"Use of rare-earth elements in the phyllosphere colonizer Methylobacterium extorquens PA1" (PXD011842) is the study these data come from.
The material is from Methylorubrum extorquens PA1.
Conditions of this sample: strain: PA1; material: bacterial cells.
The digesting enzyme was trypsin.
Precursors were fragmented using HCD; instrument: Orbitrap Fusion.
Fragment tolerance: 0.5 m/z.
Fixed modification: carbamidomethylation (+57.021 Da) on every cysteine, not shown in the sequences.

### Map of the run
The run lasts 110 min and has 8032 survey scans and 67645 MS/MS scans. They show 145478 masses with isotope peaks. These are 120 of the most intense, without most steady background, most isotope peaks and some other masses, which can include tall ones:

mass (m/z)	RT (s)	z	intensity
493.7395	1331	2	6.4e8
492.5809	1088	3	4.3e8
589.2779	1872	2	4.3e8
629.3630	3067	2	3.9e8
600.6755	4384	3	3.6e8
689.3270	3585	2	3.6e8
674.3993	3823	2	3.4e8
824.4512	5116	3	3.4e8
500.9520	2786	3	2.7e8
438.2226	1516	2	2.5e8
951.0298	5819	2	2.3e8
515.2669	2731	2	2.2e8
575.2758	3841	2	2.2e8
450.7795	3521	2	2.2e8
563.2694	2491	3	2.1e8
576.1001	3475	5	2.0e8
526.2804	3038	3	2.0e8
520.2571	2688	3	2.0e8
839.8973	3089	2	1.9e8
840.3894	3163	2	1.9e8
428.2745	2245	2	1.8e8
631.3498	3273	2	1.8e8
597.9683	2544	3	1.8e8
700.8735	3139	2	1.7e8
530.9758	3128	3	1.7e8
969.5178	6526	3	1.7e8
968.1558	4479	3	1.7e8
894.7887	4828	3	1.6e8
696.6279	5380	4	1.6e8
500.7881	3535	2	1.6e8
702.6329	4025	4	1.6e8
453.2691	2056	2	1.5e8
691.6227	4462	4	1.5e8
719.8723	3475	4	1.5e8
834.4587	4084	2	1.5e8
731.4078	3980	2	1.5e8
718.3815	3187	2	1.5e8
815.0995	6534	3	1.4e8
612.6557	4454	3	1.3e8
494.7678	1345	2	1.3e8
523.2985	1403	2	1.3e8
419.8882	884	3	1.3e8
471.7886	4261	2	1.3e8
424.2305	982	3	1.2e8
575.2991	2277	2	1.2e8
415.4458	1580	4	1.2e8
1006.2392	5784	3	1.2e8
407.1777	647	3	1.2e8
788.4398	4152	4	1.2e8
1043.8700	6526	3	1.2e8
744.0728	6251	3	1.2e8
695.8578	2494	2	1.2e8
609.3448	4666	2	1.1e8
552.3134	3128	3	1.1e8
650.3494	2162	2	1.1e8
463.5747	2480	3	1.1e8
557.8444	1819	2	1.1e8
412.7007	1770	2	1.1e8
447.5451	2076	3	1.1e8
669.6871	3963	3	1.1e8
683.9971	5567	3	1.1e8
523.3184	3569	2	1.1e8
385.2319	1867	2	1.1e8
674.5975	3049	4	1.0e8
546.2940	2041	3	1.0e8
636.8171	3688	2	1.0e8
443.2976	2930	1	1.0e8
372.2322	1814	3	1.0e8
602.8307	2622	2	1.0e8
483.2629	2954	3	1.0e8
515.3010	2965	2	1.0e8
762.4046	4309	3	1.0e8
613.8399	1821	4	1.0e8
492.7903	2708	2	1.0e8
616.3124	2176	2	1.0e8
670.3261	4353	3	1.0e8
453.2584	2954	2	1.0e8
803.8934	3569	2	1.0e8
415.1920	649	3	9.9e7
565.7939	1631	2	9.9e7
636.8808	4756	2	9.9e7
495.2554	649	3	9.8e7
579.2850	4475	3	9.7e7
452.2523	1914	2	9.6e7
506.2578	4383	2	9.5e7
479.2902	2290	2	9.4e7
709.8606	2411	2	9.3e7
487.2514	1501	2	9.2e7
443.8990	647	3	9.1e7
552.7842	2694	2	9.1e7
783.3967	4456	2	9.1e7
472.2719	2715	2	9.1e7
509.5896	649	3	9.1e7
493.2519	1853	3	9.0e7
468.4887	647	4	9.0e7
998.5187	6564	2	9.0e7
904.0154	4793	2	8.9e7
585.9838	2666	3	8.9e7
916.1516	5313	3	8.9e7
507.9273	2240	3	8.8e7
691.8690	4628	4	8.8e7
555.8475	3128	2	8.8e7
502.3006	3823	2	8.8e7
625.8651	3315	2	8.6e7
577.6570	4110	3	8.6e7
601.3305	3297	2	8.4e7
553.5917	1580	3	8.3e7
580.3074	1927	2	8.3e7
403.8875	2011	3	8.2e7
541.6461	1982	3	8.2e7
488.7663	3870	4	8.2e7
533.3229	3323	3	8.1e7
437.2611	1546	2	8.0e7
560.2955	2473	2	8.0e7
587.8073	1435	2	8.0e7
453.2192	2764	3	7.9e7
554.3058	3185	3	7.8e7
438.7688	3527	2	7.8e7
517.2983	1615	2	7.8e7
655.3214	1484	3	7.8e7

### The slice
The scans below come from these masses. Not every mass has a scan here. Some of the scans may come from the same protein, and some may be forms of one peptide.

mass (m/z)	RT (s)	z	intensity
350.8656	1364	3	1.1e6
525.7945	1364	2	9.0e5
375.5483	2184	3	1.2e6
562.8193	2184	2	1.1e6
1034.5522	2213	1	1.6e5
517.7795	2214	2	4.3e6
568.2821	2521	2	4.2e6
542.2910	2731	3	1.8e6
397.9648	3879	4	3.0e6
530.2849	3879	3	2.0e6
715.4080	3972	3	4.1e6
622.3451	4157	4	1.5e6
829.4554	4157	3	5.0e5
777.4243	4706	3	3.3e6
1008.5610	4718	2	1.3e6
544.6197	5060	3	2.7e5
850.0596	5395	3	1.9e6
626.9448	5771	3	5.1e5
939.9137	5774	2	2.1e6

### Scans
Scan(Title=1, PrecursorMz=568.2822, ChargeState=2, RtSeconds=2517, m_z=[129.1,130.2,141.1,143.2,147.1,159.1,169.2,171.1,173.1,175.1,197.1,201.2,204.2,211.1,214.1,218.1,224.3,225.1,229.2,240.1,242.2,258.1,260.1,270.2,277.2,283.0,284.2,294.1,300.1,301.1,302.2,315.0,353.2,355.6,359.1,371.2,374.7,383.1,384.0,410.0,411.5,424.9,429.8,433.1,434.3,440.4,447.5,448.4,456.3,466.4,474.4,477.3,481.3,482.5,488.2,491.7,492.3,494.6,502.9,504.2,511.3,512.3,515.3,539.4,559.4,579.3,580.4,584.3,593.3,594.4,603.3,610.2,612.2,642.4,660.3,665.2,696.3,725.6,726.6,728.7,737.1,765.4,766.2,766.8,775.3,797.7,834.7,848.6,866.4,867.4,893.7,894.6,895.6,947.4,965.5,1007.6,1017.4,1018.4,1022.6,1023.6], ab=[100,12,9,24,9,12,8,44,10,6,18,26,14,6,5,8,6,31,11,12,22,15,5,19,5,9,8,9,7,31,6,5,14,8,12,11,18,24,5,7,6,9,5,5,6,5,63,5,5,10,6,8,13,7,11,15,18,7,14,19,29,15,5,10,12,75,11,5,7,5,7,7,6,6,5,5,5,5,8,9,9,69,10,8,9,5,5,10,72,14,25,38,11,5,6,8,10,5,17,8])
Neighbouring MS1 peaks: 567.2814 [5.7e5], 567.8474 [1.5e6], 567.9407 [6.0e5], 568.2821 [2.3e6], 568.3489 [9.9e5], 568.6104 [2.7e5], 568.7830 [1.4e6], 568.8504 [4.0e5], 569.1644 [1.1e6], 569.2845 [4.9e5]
Peak labels: y1 (147.1); y2 (218.1); y4 (492.3); y5 (579.3); y6 (765.4); y7 (866.4); y8 (965.5); y9 (1022.6); b2 (171.1); b3 (270.2); b4 (371.2); y1-H2O (129.1); y2-NH3 (201.2); y8-H2O (947.4); b4-H2O (353.2); b5-H2O (539.4); a2 (143.2); a3 (242.2); parent-H2O^2 (559.4); immonium W (159.1); y5 iso1 (580.4); y6 iso1 (766.2); y7 iso1 (867.4); y9 iso1 (1023.6)
Plausible peptides:
  LGVTWSCNAK, probability 99%
Source protein: Hopanoid biosynthesis associated radical SAM protein HpnJ (hpnJ, A0A1S1P5S0, Methylorubrum extorquens)

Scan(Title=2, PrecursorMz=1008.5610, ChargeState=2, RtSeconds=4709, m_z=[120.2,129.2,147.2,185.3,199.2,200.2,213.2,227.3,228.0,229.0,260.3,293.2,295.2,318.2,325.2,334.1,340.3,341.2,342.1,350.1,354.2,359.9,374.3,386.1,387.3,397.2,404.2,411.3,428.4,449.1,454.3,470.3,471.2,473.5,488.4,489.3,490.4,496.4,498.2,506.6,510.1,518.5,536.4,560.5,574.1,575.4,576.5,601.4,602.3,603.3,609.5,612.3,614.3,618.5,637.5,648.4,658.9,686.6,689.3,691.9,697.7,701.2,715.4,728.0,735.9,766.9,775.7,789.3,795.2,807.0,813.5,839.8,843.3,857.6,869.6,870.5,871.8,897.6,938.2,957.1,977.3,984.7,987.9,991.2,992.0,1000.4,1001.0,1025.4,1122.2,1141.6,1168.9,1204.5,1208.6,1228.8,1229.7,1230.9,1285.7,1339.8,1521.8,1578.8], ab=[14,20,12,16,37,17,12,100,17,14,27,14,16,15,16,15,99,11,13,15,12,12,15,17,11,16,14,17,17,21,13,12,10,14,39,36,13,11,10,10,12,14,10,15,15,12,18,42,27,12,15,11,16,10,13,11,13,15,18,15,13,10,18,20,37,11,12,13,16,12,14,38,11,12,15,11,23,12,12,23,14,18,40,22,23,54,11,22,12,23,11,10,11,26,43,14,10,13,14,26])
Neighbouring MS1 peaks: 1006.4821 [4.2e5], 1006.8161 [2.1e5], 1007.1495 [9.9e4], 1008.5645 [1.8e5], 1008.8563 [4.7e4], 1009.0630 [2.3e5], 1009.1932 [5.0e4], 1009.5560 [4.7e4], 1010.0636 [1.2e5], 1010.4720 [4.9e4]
Peak labels: y1 (147.2); y2 (260.3); y3 (374.3); y4 (488.4); y5 (601.4); y10 (1141.6); y11 (1228.8); b2 (227.3); b3 (340.3); b5 (496.4); y1-H2O (129.2); y4-H2O (470.3); y12-H2O (1339.8); b8-H2O (857.6); b12-NH3 (1285.7); a2 (199.2)
Plausible peptides:
  LLLVGYESGNQQILNNIK, probability 99%
Source protein: Hopanoid biosynthesis associated radical SAM protein HpnJ (hpnJ, A0A1S1P5S0, Methylorubrum extorquens)

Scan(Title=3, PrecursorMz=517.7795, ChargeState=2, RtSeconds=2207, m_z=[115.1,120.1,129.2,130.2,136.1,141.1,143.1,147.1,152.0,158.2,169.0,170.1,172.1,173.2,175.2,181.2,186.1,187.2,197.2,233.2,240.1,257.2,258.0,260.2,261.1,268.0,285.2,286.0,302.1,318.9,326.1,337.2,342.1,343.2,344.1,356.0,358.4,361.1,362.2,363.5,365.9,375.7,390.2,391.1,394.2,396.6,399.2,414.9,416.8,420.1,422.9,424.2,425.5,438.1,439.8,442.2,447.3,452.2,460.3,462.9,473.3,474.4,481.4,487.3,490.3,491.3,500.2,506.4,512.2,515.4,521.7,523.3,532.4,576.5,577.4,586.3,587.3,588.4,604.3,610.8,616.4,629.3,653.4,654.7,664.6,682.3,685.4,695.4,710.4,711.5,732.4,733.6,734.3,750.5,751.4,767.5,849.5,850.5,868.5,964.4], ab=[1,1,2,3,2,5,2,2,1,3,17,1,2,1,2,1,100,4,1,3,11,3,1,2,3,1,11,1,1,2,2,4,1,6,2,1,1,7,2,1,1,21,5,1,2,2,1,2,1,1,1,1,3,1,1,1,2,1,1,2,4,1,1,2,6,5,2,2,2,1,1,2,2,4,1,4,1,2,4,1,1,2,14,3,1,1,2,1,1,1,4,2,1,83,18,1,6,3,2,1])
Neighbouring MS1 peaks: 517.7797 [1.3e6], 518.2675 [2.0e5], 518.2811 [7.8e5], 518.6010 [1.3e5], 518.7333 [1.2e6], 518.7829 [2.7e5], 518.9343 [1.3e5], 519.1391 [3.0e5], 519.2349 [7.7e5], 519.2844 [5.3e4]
Peak labels: y3 (361.1); y4 (490.3); y5 (653.4); y6 (750.5); y6^2 (375.7); y7 (849.5); b2 (186.1); b3 (285.2); y1-H2O (129.2); y1-NH3 (130.2); y3-H2O (343.2); y6-H2O (732.4); b2-NH3 (169.0); a2 (158.2); a3 (257.2); immonium Y (136.1); y3 iso1 (362.2); y6 iso1 (751.4); y7 iso1 (850.5)
Plausible peptides:
  ANVPYETLK, probability 99%
Source protein: Hopanoid biosynthesis associated radical SAM protein HpnJ (hpnJ, A0A1S1P5S0, Methylorubrum extorquens)

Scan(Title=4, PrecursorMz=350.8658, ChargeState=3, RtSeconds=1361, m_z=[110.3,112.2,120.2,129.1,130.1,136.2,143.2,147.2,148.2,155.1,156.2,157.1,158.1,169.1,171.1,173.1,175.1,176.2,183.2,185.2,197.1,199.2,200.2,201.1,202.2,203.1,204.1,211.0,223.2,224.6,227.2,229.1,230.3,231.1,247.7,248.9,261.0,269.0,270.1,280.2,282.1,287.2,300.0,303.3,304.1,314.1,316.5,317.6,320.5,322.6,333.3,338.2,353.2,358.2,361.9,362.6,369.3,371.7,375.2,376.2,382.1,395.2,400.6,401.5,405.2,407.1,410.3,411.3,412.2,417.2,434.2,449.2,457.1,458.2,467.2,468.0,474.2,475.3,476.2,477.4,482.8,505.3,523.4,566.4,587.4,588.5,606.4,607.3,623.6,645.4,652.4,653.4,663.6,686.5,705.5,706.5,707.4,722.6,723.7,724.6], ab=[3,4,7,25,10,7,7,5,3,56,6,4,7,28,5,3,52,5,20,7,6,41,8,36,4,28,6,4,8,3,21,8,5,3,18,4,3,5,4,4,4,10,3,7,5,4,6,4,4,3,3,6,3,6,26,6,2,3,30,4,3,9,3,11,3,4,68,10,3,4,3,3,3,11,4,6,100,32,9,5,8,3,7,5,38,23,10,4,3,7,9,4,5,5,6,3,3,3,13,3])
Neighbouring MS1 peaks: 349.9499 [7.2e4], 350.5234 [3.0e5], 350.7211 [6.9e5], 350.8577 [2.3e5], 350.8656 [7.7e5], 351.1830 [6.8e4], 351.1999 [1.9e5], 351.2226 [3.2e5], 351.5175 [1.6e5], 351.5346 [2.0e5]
Peak labels: y3 (395.2); y4 (523.4); y5 (652.4); y6 (723.7); b2 (229.1); y1-H2O (129.1); a2 (201.1); immonium F (120.2); y5 iso1 (653.4); y6 iso1 (724.6)
Plausible peptides:
  VEVAEKFTK, probability 90%
Source protein: Hopanoid biosynthesis associated radical SAM protein HpnJ (hpnJ, A0A1S1P5S0, Methylorubrum extorquens)

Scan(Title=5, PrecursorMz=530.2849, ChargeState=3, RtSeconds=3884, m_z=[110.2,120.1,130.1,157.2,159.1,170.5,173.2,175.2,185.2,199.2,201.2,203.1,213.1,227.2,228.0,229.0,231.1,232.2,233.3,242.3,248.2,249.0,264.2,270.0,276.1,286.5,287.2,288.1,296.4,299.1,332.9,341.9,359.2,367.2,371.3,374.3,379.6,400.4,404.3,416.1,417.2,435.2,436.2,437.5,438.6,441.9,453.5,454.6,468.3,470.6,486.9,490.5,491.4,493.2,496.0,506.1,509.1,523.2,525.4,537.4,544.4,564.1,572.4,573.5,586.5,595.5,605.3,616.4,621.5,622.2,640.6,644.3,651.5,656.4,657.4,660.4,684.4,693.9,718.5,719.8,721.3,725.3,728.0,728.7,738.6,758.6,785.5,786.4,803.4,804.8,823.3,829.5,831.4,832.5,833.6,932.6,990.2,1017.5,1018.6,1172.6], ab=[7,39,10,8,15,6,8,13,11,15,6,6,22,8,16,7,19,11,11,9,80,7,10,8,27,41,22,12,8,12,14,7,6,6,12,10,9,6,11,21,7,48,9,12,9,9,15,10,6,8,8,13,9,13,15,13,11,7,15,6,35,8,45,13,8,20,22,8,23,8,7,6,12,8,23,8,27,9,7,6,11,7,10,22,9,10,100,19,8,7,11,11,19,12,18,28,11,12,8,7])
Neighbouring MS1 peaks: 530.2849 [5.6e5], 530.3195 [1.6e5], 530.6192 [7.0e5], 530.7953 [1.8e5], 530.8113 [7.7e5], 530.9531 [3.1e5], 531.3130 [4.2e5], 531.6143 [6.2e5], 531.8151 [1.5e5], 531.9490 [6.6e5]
Peak labels: y1 (175.2); y3 (435.2); y4 (572.4); y4^2 (286.5); y5 (758.6); y6^2 (453.5); y10^2 (660.4); y11^2 (738.6); b6 (684.4); b7 (831.4); b7^2 (416.1); b8 (1017.5); y1-H2O (157.2); b5-H2O (537.4); a2 (242.3); a3 (371.3); b10^2 or y10-H2O^2 (651.5); immonium H (110.2); immonium F (120.1); immonium W (159.1); y3 iso1 (436.2); y4 iso1 (573.5); b7 iso1 (832.5); b8 iso1 (1018.6)
Plausible peptides:
  LREGVEFWHFLR, probability 99%
Source protein: Hopanoid biosynthesis associated radical SAM protein HpnJ (hpnJ, A0A1S1P5S0, Methylorubrum extorquens)

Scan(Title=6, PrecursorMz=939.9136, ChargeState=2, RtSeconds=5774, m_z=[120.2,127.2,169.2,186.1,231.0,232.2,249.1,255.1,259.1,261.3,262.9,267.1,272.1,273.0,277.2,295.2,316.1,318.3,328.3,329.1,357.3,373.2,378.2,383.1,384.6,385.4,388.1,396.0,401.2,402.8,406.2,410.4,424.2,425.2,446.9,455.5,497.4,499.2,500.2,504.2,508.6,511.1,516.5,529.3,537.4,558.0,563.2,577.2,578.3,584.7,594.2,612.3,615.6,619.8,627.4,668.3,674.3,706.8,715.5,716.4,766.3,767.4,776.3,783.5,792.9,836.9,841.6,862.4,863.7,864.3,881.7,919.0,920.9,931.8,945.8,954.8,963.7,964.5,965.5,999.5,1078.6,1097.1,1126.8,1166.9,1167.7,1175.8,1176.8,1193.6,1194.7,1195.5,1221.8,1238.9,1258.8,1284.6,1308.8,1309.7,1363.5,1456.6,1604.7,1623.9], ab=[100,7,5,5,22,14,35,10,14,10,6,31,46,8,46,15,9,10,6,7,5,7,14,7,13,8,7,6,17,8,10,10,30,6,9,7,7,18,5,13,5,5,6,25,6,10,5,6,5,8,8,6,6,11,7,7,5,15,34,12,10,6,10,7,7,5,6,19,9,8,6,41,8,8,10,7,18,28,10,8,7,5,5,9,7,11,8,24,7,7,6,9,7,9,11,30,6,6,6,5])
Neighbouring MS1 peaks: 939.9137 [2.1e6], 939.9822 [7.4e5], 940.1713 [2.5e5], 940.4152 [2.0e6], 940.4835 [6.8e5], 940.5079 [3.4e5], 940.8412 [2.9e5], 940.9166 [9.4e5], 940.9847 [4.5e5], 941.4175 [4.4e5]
Peak labels: y2 (272.1); y4 (499.2); y6 (715.5); y7 (862.4); y8 (963.7); y9 (1078.6); y10 (1193.6); y11 (1308.8); b2 (277.2); b3 (424.2); y2-NH3 (255.1); b2-H2O (259.1); b3-H2O (406.2); b5-H2O (668.3); b6-H2O (783.5); b8-H2O (999.5); a2 (249.1); immonium F (120.2); b3 iso1 (425.2); y4 iso1 (500.2); y6 iso1 (716.4); y10 iso1 (1194.7)
Plausible peptides:
  EFFFDDDTFTDNLPR, probability 99%
Source protein: Hopanoid biosynthesis associated radical SAM protein HpnJ (hpnJ, A0A1S1P5S0, Methylorubrum extorquens)

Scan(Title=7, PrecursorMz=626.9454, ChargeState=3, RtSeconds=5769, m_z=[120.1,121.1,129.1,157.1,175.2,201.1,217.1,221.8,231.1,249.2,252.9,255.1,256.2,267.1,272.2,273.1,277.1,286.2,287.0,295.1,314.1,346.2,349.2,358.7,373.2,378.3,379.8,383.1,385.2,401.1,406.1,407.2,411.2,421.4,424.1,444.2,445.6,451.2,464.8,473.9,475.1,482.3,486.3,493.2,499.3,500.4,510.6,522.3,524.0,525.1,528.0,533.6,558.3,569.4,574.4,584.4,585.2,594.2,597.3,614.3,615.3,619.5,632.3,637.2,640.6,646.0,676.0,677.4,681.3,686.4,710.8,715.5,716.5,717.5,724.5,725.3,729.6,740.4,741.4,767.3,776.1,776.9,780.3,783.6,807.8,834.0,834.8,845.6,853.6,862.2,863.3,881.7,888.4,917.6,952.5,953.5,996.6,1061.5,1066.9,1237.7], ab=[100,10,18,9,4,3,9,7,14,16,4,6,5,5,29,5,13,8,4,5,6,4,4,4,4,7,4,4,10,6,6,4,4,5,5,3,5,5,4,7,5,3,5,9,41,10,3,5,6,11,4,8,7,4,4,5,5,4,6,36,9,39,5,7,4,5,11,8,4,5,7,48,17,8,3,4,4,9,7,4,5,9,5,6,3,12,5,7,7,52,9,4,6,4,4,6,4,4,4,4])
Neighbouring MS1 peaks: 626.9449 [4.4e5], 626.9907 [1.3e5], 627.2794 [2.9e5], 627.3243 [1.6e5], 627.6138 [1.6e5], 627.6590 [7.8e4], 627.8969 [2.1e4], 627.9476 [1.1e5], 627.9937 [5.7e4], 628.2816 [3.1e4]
Same neutral mass as scan 6, at another charge and at about the same time. Shared peaks include that scan's b2, y2, y4 and y6.
Peak labels: y1 (175.2); y2 (272.2); y3 (385.2); y4 (499.3); y5 (614.3); y6 (715.5); b2 (277.1); b5 (686.4); y1-H2O (157.1); a2 (249.2); immonium F (120.1); y4 iso1 (500.4); y5 iso1 (615.3); y6 iso1 (716.5)
Plausible peptides:
  EFFFDDDTFTDNLPR, probability 99%
Source protein: Hopanoid biosynthesis associated radical SAM protein HpnJ (hpnJ, A0A1S1P5S0, Methylorubrum extorquens)

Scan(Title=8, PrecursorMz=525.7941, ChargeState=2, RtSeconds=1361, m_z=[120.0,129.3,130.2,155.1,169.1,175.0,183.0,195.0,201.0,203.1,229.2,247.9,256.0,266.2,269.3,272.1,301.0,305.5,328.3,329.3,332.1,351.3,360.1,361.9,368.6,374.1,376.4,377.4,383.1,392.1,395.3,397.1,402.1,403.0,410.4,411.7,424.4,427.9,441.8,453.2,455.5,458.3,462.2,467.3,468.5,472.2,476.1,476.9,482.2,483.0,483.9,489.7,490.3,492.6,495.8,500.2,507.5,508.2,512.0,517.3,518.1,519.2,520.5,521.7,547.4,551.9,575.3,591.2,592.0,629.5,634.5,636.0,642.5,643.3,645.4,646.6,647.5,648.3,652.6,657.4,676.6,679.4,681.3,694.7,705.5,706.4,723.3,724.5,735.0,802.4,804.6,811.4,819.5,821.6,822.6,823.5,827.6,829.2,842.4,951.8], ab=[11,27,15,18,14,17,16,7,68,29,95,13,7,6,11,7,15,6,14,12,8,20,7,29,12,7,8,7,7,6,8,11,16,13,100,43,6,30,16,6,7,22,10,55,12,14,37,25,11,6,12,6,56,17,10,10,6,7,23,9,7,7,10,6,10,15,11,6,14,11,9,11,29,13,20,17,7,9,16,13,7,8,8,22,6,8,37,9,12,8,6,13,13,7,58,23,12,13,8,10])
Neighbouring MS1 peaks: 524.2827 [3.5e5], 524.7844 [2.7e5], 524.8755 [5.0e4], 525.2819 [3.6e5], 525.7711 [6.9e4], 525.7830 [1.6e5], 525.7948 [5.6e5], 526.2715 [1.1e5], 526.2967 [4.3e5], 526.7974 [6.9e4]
Same neutral mass as scan 4, in a different charge state and at about the same time. Recurring here: that scan's b2, y3 and y6.
Peak labels: y3 (395.3); y6 (723.3); y7 (822.6); y7^2 (411.7); y8^2 (476.1); b2 (229.2); b3 (328.3); y6-H2O (705.5); y6-NH3 (706.4); y7-H2O (804.6); a2 (201.0); immonium F (120.0); y6 iso1 (724.5); y7 iso1 (823.5)
Plausible peptides:
  VEVAEKFTK, probability 98%
Source protein: Hopanoid biosynthesis associated radical SAM protein HpnJ (hpnJ, A0A1S1P5S0, Methylorubrum extorquens)

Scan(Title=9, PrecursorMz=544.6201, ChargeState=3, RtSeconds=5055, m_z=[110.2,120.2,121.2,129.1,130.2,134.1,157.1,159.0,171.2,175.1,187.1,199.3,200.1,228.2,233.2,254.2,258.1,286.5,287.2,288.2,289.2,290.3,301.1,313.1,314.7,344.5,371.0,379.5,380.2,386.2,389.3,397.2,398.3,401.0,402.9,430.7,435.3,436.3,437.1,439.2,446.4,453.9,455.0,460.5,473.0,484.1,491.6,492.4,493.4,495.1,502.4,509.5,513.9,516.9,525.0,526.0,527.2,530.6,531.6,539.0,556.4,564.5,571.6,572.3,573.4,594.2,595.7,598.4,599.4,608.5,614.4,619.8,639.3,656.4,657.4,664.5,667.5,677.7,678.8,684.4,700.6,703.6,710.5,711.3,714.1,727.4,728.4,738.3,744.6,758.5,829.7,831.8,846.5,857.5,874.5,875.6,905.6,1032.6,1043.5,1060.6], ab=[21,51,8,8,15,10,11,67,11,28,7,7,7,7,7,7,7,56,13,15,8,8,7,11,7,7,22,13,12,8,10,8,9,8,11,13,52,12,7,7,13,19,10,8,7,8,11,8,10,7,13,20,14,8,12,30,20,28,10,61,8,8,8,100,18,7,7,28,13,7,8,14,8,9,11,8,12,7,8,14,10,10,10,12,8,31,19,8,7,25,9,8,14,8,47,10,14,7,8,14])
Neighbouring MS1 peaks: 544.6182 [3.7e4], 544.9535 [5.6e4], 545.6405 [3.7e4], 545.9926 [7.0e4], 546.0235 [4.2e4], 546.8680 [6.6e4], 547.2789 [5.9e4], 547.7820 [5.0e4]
Peak labels: y1 (175.1); y2 (288.2); y3 (435.3); y4 (572.3); y5 (758.5); y6 (905.6); b1 (157.1); b2 (313.1); b5 (598.4); b6 (727.4); b7 (874.5); b8 (1060.6); b7-NH3 (857.5); a1 (129.1); parent-H2O^3 (539.0); immonium H (110.2); immonium F (120.2); immonium W (159.0); y3 iso1 (436.3); y4 iso1 (573.4); b6 iso1 (728.4); b7 iso1 (875.6)
Plausible peptides:
  [Carbamyl]-LREGVEFWHFLR, probability 40%
  another sequence or form, probability 60%
Source protein: Hopanoid biosynthesis associated radical SAM protein HpnJ (hpnJ, A0A1S1P5S0, Methylorubrum extorquens), if the peptide is right

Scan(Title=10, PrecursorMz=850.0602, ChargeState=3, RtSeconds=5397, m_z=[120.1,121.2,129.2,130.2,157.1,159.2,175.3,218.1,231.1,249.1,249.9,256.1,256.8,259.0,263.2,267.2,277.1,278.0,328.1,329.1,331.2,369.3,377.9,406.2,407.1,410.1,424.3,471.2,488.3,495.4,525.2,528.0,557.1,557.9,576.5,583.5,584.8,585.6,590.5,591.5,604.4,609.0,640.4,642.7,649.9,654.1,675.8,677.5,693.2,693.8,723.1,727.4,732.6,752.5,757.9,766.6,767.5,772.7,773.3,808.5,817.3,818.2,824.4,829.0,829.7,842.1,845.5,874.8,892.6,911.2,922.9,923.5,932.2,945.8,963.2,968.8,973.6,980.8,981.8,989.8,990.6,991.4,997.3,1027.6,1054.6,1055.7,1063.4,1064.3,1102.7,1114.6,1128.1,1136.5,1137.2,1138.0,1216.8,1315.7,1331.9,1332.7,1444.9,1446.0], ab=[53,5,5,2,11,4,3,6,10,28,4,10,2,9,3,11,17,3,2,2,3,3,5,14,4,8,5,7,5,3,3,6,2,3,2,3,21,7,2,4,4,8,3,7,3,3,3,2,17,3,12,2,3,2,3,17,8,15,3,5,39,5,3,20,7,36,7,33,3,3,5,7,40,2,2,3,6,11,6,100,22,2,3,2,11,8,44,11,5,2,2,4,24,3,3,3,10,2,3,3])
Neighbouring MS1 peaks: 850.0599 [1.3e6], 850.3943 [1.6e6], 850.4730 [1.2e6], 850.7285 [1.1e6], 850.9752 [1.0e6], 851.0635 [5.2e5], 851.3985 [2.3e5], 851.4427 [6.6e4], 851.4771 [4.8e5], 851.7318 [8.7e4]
Relative to scan 7, this peptide measures about 669.34 Da heavier. The peaks in common include scan 7's b2 and y1. Moved by the same mass: that scan's y3 to 1054.6 (y9 here).
Peak labels: y1 (175.3); y4 (488.3); y9 (1054.6); y10^2 (584.8); y12^2 (693.2); y13^2 (766.6); y14^2 (817.3); y15^2 (874.8); y16^2 (932.2); y17^2 (989.8); y18^2 (1063.4); b2 (277.1); b3 (424.3); y1-H2O (157.1); b2-H2O (259.0); b3-H2O (406.2); a2 (249.1); y17-H2O^2 or y17-NH3^2 (980.8); immonium F (120.1); b3-H2O iso1 (407.1); y9 iso1 (1055.7)
Plausible peptides:
  EFFFDDDTFTDNLPRAEEIAR, probability 99%
Source protein: Hopanoid biosynthesis associated radical SAM protein HpnJ (hpnJ, A0A1S1P5S0, Methylorubrum extorquens)

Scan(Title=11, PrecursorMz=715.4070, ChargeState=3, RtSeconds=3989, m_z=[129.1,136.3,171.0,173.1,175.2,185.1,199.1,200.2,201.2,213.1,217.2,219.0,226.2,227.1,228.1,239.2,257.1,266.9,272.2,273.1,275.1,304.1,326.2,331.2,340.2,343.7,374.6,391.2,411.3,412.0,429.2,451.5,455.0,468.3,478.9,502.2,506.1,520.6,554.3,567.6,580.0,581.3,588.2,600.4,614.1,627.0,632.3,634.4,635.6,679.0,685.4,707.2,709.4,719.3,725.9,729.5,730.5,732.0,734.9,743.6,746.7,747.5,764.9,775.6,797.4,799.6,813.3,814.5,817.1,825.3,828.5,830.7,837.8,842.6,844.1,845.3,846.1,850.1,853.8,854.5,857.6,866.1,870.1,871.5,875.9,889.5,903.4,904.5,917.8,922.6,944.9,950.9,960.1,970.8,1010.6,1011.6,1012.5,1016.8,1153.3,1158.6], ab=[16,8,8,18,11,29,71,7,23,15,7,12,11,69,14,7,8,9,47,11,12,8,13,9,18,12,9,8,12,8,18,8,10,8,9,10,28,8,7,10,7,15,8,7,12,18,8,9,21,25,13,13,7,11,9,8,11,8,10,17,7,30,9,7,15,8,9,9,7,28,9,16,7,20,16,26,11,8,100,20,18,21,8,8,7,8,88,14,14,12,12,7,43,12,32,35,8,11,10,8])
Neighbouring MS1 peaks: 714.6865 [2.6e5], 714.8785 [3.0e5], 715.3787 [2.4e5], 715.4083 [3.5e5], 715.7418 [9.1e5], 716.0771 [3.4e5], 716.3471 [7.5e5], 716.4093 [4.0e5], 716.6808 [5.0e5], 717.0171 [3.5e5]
Compared with scan 2, the neutral mass is about 128.09 Da heavier. Recurring here: that scan's b2 and b3. Shifted by that mass: that scan's y1 to 275.1 (y2 here), y3 to 502.2 (y4 here), y5 to 729.5 (y6 here).
Peak labels: y2 (275.1); y4 (502.2); y6 (729.5); y7 (842.6); y11^2 (635.6); y12^2 (679.0); y13^2 (743.6); y15^2 (853.8); y16^2 (903.4); b2 (227.1); b3 (340.2); b14^2 (764.9); a2 (199.1)
Plausible peptides:
  LLLVGYESGNQQILNNIKK, probability 99%
Source protein: Hopanoid biosynthesis associated radical SAM protein HpnJ (hpnJ, A0A1S1P5S0, Methylorubrum extorquens)

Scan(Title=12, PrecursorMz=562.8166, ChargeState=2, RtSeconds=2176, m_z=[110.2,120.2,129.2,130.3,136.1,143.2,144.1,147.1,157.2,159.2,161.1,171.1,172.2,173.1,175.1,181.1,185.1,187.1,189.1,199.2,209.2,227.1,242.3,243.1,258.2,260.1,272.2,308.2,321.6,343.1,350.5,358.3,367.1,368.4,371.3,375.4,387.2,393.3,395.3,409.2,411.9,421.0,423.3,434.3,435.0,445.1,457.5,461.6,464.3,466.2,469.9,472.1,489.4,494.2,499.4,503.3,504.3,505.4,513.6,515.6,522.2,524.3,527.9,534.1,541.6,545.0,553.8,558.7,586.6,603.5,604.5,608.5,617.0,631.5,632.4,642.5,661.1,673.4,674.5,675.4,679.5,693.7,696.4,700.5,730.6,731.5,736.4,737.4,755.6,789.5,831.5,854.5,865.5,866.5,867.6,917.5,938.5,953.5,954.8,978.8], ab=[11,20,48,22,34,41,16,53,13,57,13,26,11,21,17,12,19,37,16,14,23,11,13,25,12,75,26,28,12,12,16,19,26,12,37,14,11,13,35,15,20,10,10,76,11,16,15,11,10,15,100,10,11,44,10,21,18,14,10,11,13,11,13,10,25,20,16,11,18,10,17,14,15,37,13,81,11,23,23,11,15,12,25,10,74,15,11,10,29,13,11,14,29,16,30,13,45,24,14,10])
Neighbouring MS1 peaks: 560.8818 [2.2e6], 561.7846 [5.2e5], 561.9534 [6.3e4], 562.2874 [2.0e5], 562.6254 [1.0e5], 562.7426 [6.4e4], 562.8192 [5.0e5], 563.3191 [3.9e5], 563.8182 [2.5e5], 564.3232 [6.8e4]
Peak labels: y1 (147.1); y2 (260.1); y5 (631.5); y6 (730.6); y7 (867.6); y7^2 (434.3); y8 (938.5); y8^2 (469.9); b2 (187.1); b3 (258.2); b4 (395.3); b5 (494.2); b7 (736.4); b8 (865.5); y1-H2O (129.2); y2-H2O (242.3); a2 (159.2); parent-H2O^2 (553.8); immonium H (110.2); y5 iso1 (632.4); y6 iso1 (731.5); b8 iso1 (866.5)
Plausible peptides:
  SVAHVIEEIK, probability 90%
Source protein: Hopanoid biosynthesis associated radical SAM protein HpnJ (hpnJ, A0A1S1P5S0, Methylorubrum extorquens)

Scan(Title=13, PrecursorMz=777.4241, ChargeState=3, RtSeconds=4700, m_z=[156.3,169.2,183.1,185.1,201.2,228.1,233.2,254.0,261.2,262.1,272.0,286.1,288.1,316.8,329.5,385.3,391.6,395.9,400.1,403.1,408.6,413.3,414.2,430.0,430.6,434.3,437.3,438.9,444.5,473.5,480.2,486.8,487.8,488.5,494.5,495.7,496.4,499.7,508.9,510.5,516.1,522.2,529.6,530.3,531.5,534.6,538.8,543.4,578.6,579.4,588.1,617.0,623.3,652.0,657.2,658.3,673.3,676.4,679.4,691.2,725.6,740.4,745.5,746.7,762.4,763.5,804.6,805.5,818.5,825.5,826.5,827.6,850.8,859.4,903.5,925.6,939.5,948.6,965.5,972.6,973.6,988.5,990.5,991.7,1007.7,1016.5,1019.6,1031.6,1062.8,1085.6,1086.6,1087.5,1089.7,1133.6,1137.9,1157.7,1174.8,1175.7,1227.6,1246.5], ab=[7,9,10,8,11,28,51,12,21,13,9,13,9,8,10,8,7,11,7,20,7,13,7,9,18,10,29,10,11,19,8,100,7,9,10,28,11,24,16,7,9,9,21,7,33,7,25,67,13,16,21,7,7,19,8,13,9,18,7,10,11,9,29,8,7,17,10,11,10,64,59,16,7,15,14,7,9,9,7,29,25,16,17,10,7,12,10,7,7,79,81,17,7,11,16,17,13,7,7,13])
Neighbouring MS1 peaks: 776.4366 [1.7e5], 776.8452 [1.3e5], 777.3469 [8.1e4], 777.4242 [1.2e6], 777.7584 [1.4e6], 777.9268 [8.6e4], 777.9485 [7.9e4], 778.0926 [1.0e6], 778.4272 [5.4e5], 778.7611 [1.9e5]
Peak labels: y7 (825.5); y7^2 (413.3); y8 (988.5); y9 (1085.6); y11 (1227.6); b2 (228.1); b6 (676.4); b7 (804.6); b8 (903.5); b9 (990.5); b11 (1174.8); b11^2 (588.1); b12^2 (623.3); b6-H2O (658.3); b9-H2O (972.6); y9^2 or b10-H2O^2 (543.4); b9 iso1 (991.7); b11 iso1 (1175.7)
Plausible peptides:
  INPHTIQVSLAAPYPGTFLYK, probability 99%
Source protein: Hopanoid biosynthesis associated radical SAM protein HpnJ (hpnJ, A0A1S1P5S0, Methylorubrum extorquens)

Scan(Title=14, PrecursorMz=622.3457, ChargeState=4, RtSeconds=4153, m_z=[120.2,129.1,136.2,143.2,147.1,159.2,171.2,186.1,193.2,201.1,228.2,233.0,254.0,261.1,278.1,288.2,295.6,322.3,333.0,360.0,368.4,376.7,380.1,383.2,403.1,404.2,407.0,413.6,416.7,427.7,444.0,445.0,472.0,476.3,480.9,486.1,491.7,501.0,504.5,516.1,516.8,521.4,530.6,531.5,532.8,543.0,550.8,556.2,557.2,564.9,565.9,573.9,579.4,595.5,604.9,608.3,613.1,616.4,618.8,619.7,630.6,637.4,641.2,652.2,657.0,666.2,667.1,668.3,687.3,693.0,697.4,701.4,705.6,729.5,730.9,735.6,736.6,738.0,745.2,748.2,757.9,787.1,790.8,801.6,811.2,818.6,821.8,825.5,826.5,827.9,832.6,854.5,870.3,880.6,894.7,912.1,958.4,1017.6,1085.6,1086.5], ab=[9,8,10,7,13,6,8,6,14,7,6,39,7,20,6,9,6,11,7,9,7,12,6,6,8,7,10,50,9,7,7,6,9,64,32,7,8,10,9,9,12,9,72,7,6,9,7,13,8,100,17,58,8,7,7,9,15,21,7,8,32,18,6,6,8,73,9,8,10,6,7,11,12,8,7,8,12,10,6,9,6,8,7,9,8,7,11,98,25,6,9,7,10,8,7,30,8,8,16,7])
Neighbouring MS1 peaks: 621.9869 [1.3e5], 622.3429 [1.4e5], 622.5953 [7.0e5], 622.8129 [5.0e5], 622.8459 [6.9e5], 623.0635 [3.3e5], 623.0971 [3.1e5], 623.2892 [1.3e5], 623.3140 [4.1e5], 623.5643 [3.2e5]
Compared with scan 13, the neutral mass is about 156.10 Da heavier. Shared peaks include that scan's y7, y7^2 and y9. Shifted by that mass, divided by the ion's charge: that scan's b6 to 832.6 (b7 here), b11^2 to 666.2 (b12^2 here).
Peak labels: y1 (147.1); y7 (825.5); y7^2 (413.6); y9 (1085.6); y15^2 (827.9); b7 (832.6); b8^2 (480.9); b9^2 (530.6); b10^2 (573.9); b11^2 (630.6); b12^2 (666.2); b12-H2O^2 (657.0); b13^2 or b6-H2O (701.4); immonium F (120.2); immonium Y (136.2); y7 iso1 (826.5); y9 iso1 (1086.5)
Plausible peptides:
  RINPHTIQVSLAAPYPGTFLYK, probability 95%
Source protein: Hopanoid biosynthesis associated radical SAM protein HpnJ (hpnJ, A0A1S1P5S0, Methylorubrum extorquens)

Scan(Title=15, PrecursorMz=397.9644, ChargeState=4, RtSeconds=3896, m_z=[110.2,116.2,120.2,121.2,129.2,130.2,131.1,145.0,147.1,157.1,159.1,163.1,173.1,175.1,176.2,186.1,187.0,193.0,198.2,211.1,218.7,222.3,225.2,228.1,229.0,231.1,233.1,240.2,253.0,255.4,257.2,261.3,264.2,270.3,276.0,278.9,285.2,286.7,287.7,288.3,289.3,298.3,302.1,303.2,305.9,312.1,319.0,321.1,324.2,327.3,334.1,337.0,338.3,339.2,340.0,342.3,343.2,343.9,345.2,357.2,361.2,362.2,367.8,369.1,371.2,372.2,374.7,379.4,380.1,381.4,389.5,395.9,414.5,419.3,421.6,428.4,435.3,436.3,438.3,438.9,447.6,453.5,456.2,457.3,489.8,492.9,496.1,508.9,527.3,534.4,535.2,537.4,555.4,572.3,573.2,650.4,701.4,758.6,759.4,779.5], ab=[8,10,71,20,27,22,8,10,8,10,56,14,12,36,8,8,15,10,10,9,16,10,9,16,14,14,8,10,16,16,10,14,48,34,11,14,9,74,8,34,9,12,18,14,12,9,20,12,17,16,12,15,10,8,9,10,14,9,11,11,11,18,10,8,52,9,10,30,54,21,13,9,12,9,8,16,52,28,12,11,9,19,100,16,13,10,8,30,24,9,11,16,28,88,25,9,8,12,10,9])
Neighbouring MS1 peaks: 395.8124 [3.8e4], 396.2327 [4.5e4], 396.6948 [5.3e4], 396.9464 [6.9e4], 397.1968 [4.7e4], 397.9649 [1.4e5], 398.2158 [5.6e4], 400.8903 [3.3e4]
The same neutral mass as scan 5, in a different charge state and at about the same time. Recurring here: that scan's y1, y3, y4 and y4^2.
Peak labels: y1 (175.1); y2 (288.3); y3 (435.3); y4 (572.3); y4^2 (286.7); b2 (270.3); b4 (456.2); b5 (555.4); b4-H2O (438.3); b5-H2O (537.4); a3 (371.2); immonium F (120.2); immonium W (159.1); b4 iso1 (457.3); y4 iso1 (573.2)
Plausible peptides:
  LREGVEFWHFLR, probability 99%
Source protein: Hopanoid biosynthesis associated radical SAM protein HpnJ (hpnJ, A0A1S1P5S0, Methylorubrum extorquens)

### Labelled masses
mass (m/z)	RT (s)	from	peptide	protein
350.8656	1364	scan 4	VEVAEKFTK	hpnJ
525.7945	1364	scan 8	VEVAEKFTK	hpnJ
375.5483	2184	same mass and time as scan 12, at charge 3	SVAHVIEEIK	hpnJ
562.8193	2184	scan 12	SVAHVIEEIK	hpnJ
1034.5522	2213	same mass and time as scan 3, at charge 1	ANVPYETLK	hpnJ
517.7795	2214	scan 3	ANVPYETLK	hpnJ
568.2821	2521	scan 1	LGVTWSCNAK	hpnJ
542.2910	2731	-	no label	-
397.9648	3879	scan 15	LREGVEFWHFLR	hpnJ
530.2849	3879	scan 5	LREGVEFWHFLR	hpnJ
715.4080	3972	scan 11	LLLVGYESGNQQILNNIKK	hpnJ
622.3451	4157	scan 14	RINPHTIQVSLAAPYPGTFLYK	hpnJ
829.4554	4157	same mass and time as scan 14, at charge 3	RINPHTIQVSLAAPYPGTFLYK	hpnJ
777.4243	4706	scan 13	INPHTIQVSLAAPYPGTFLYK	hpnJ
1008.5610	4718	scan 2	LLLVGYESGNQQILNNIK	hpnJ
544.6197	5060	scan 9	[Carbamyl]-LREGVEFWHFLR (only a guess)	hpnJ, if the peptide is right
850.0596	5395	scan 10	EFFFDDDTFTDNLPRAEEIAR	hpnJ
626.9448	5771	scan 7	EFFFDDDTFTDNLPR	hpnJ
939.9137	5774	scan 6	EFFFDDDTFTDNLPR	hpnJ

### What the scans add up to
- Scans 1, 2, 3, 4, 5, 6, 7, 8, 10, 11, 12, 13, 14 and 15: 11 peptides of Hopanoid biosynthesis associated radical SAM protein HpnJ (hpnJ, A0A1S1P5S0, Methylorubrum extorquens). These scans cover residues 228-237, 248-268, 273-291, 300-318, 322-330, 364-385 and 457-468 of its 474 residues. Scan 9 may belong here too.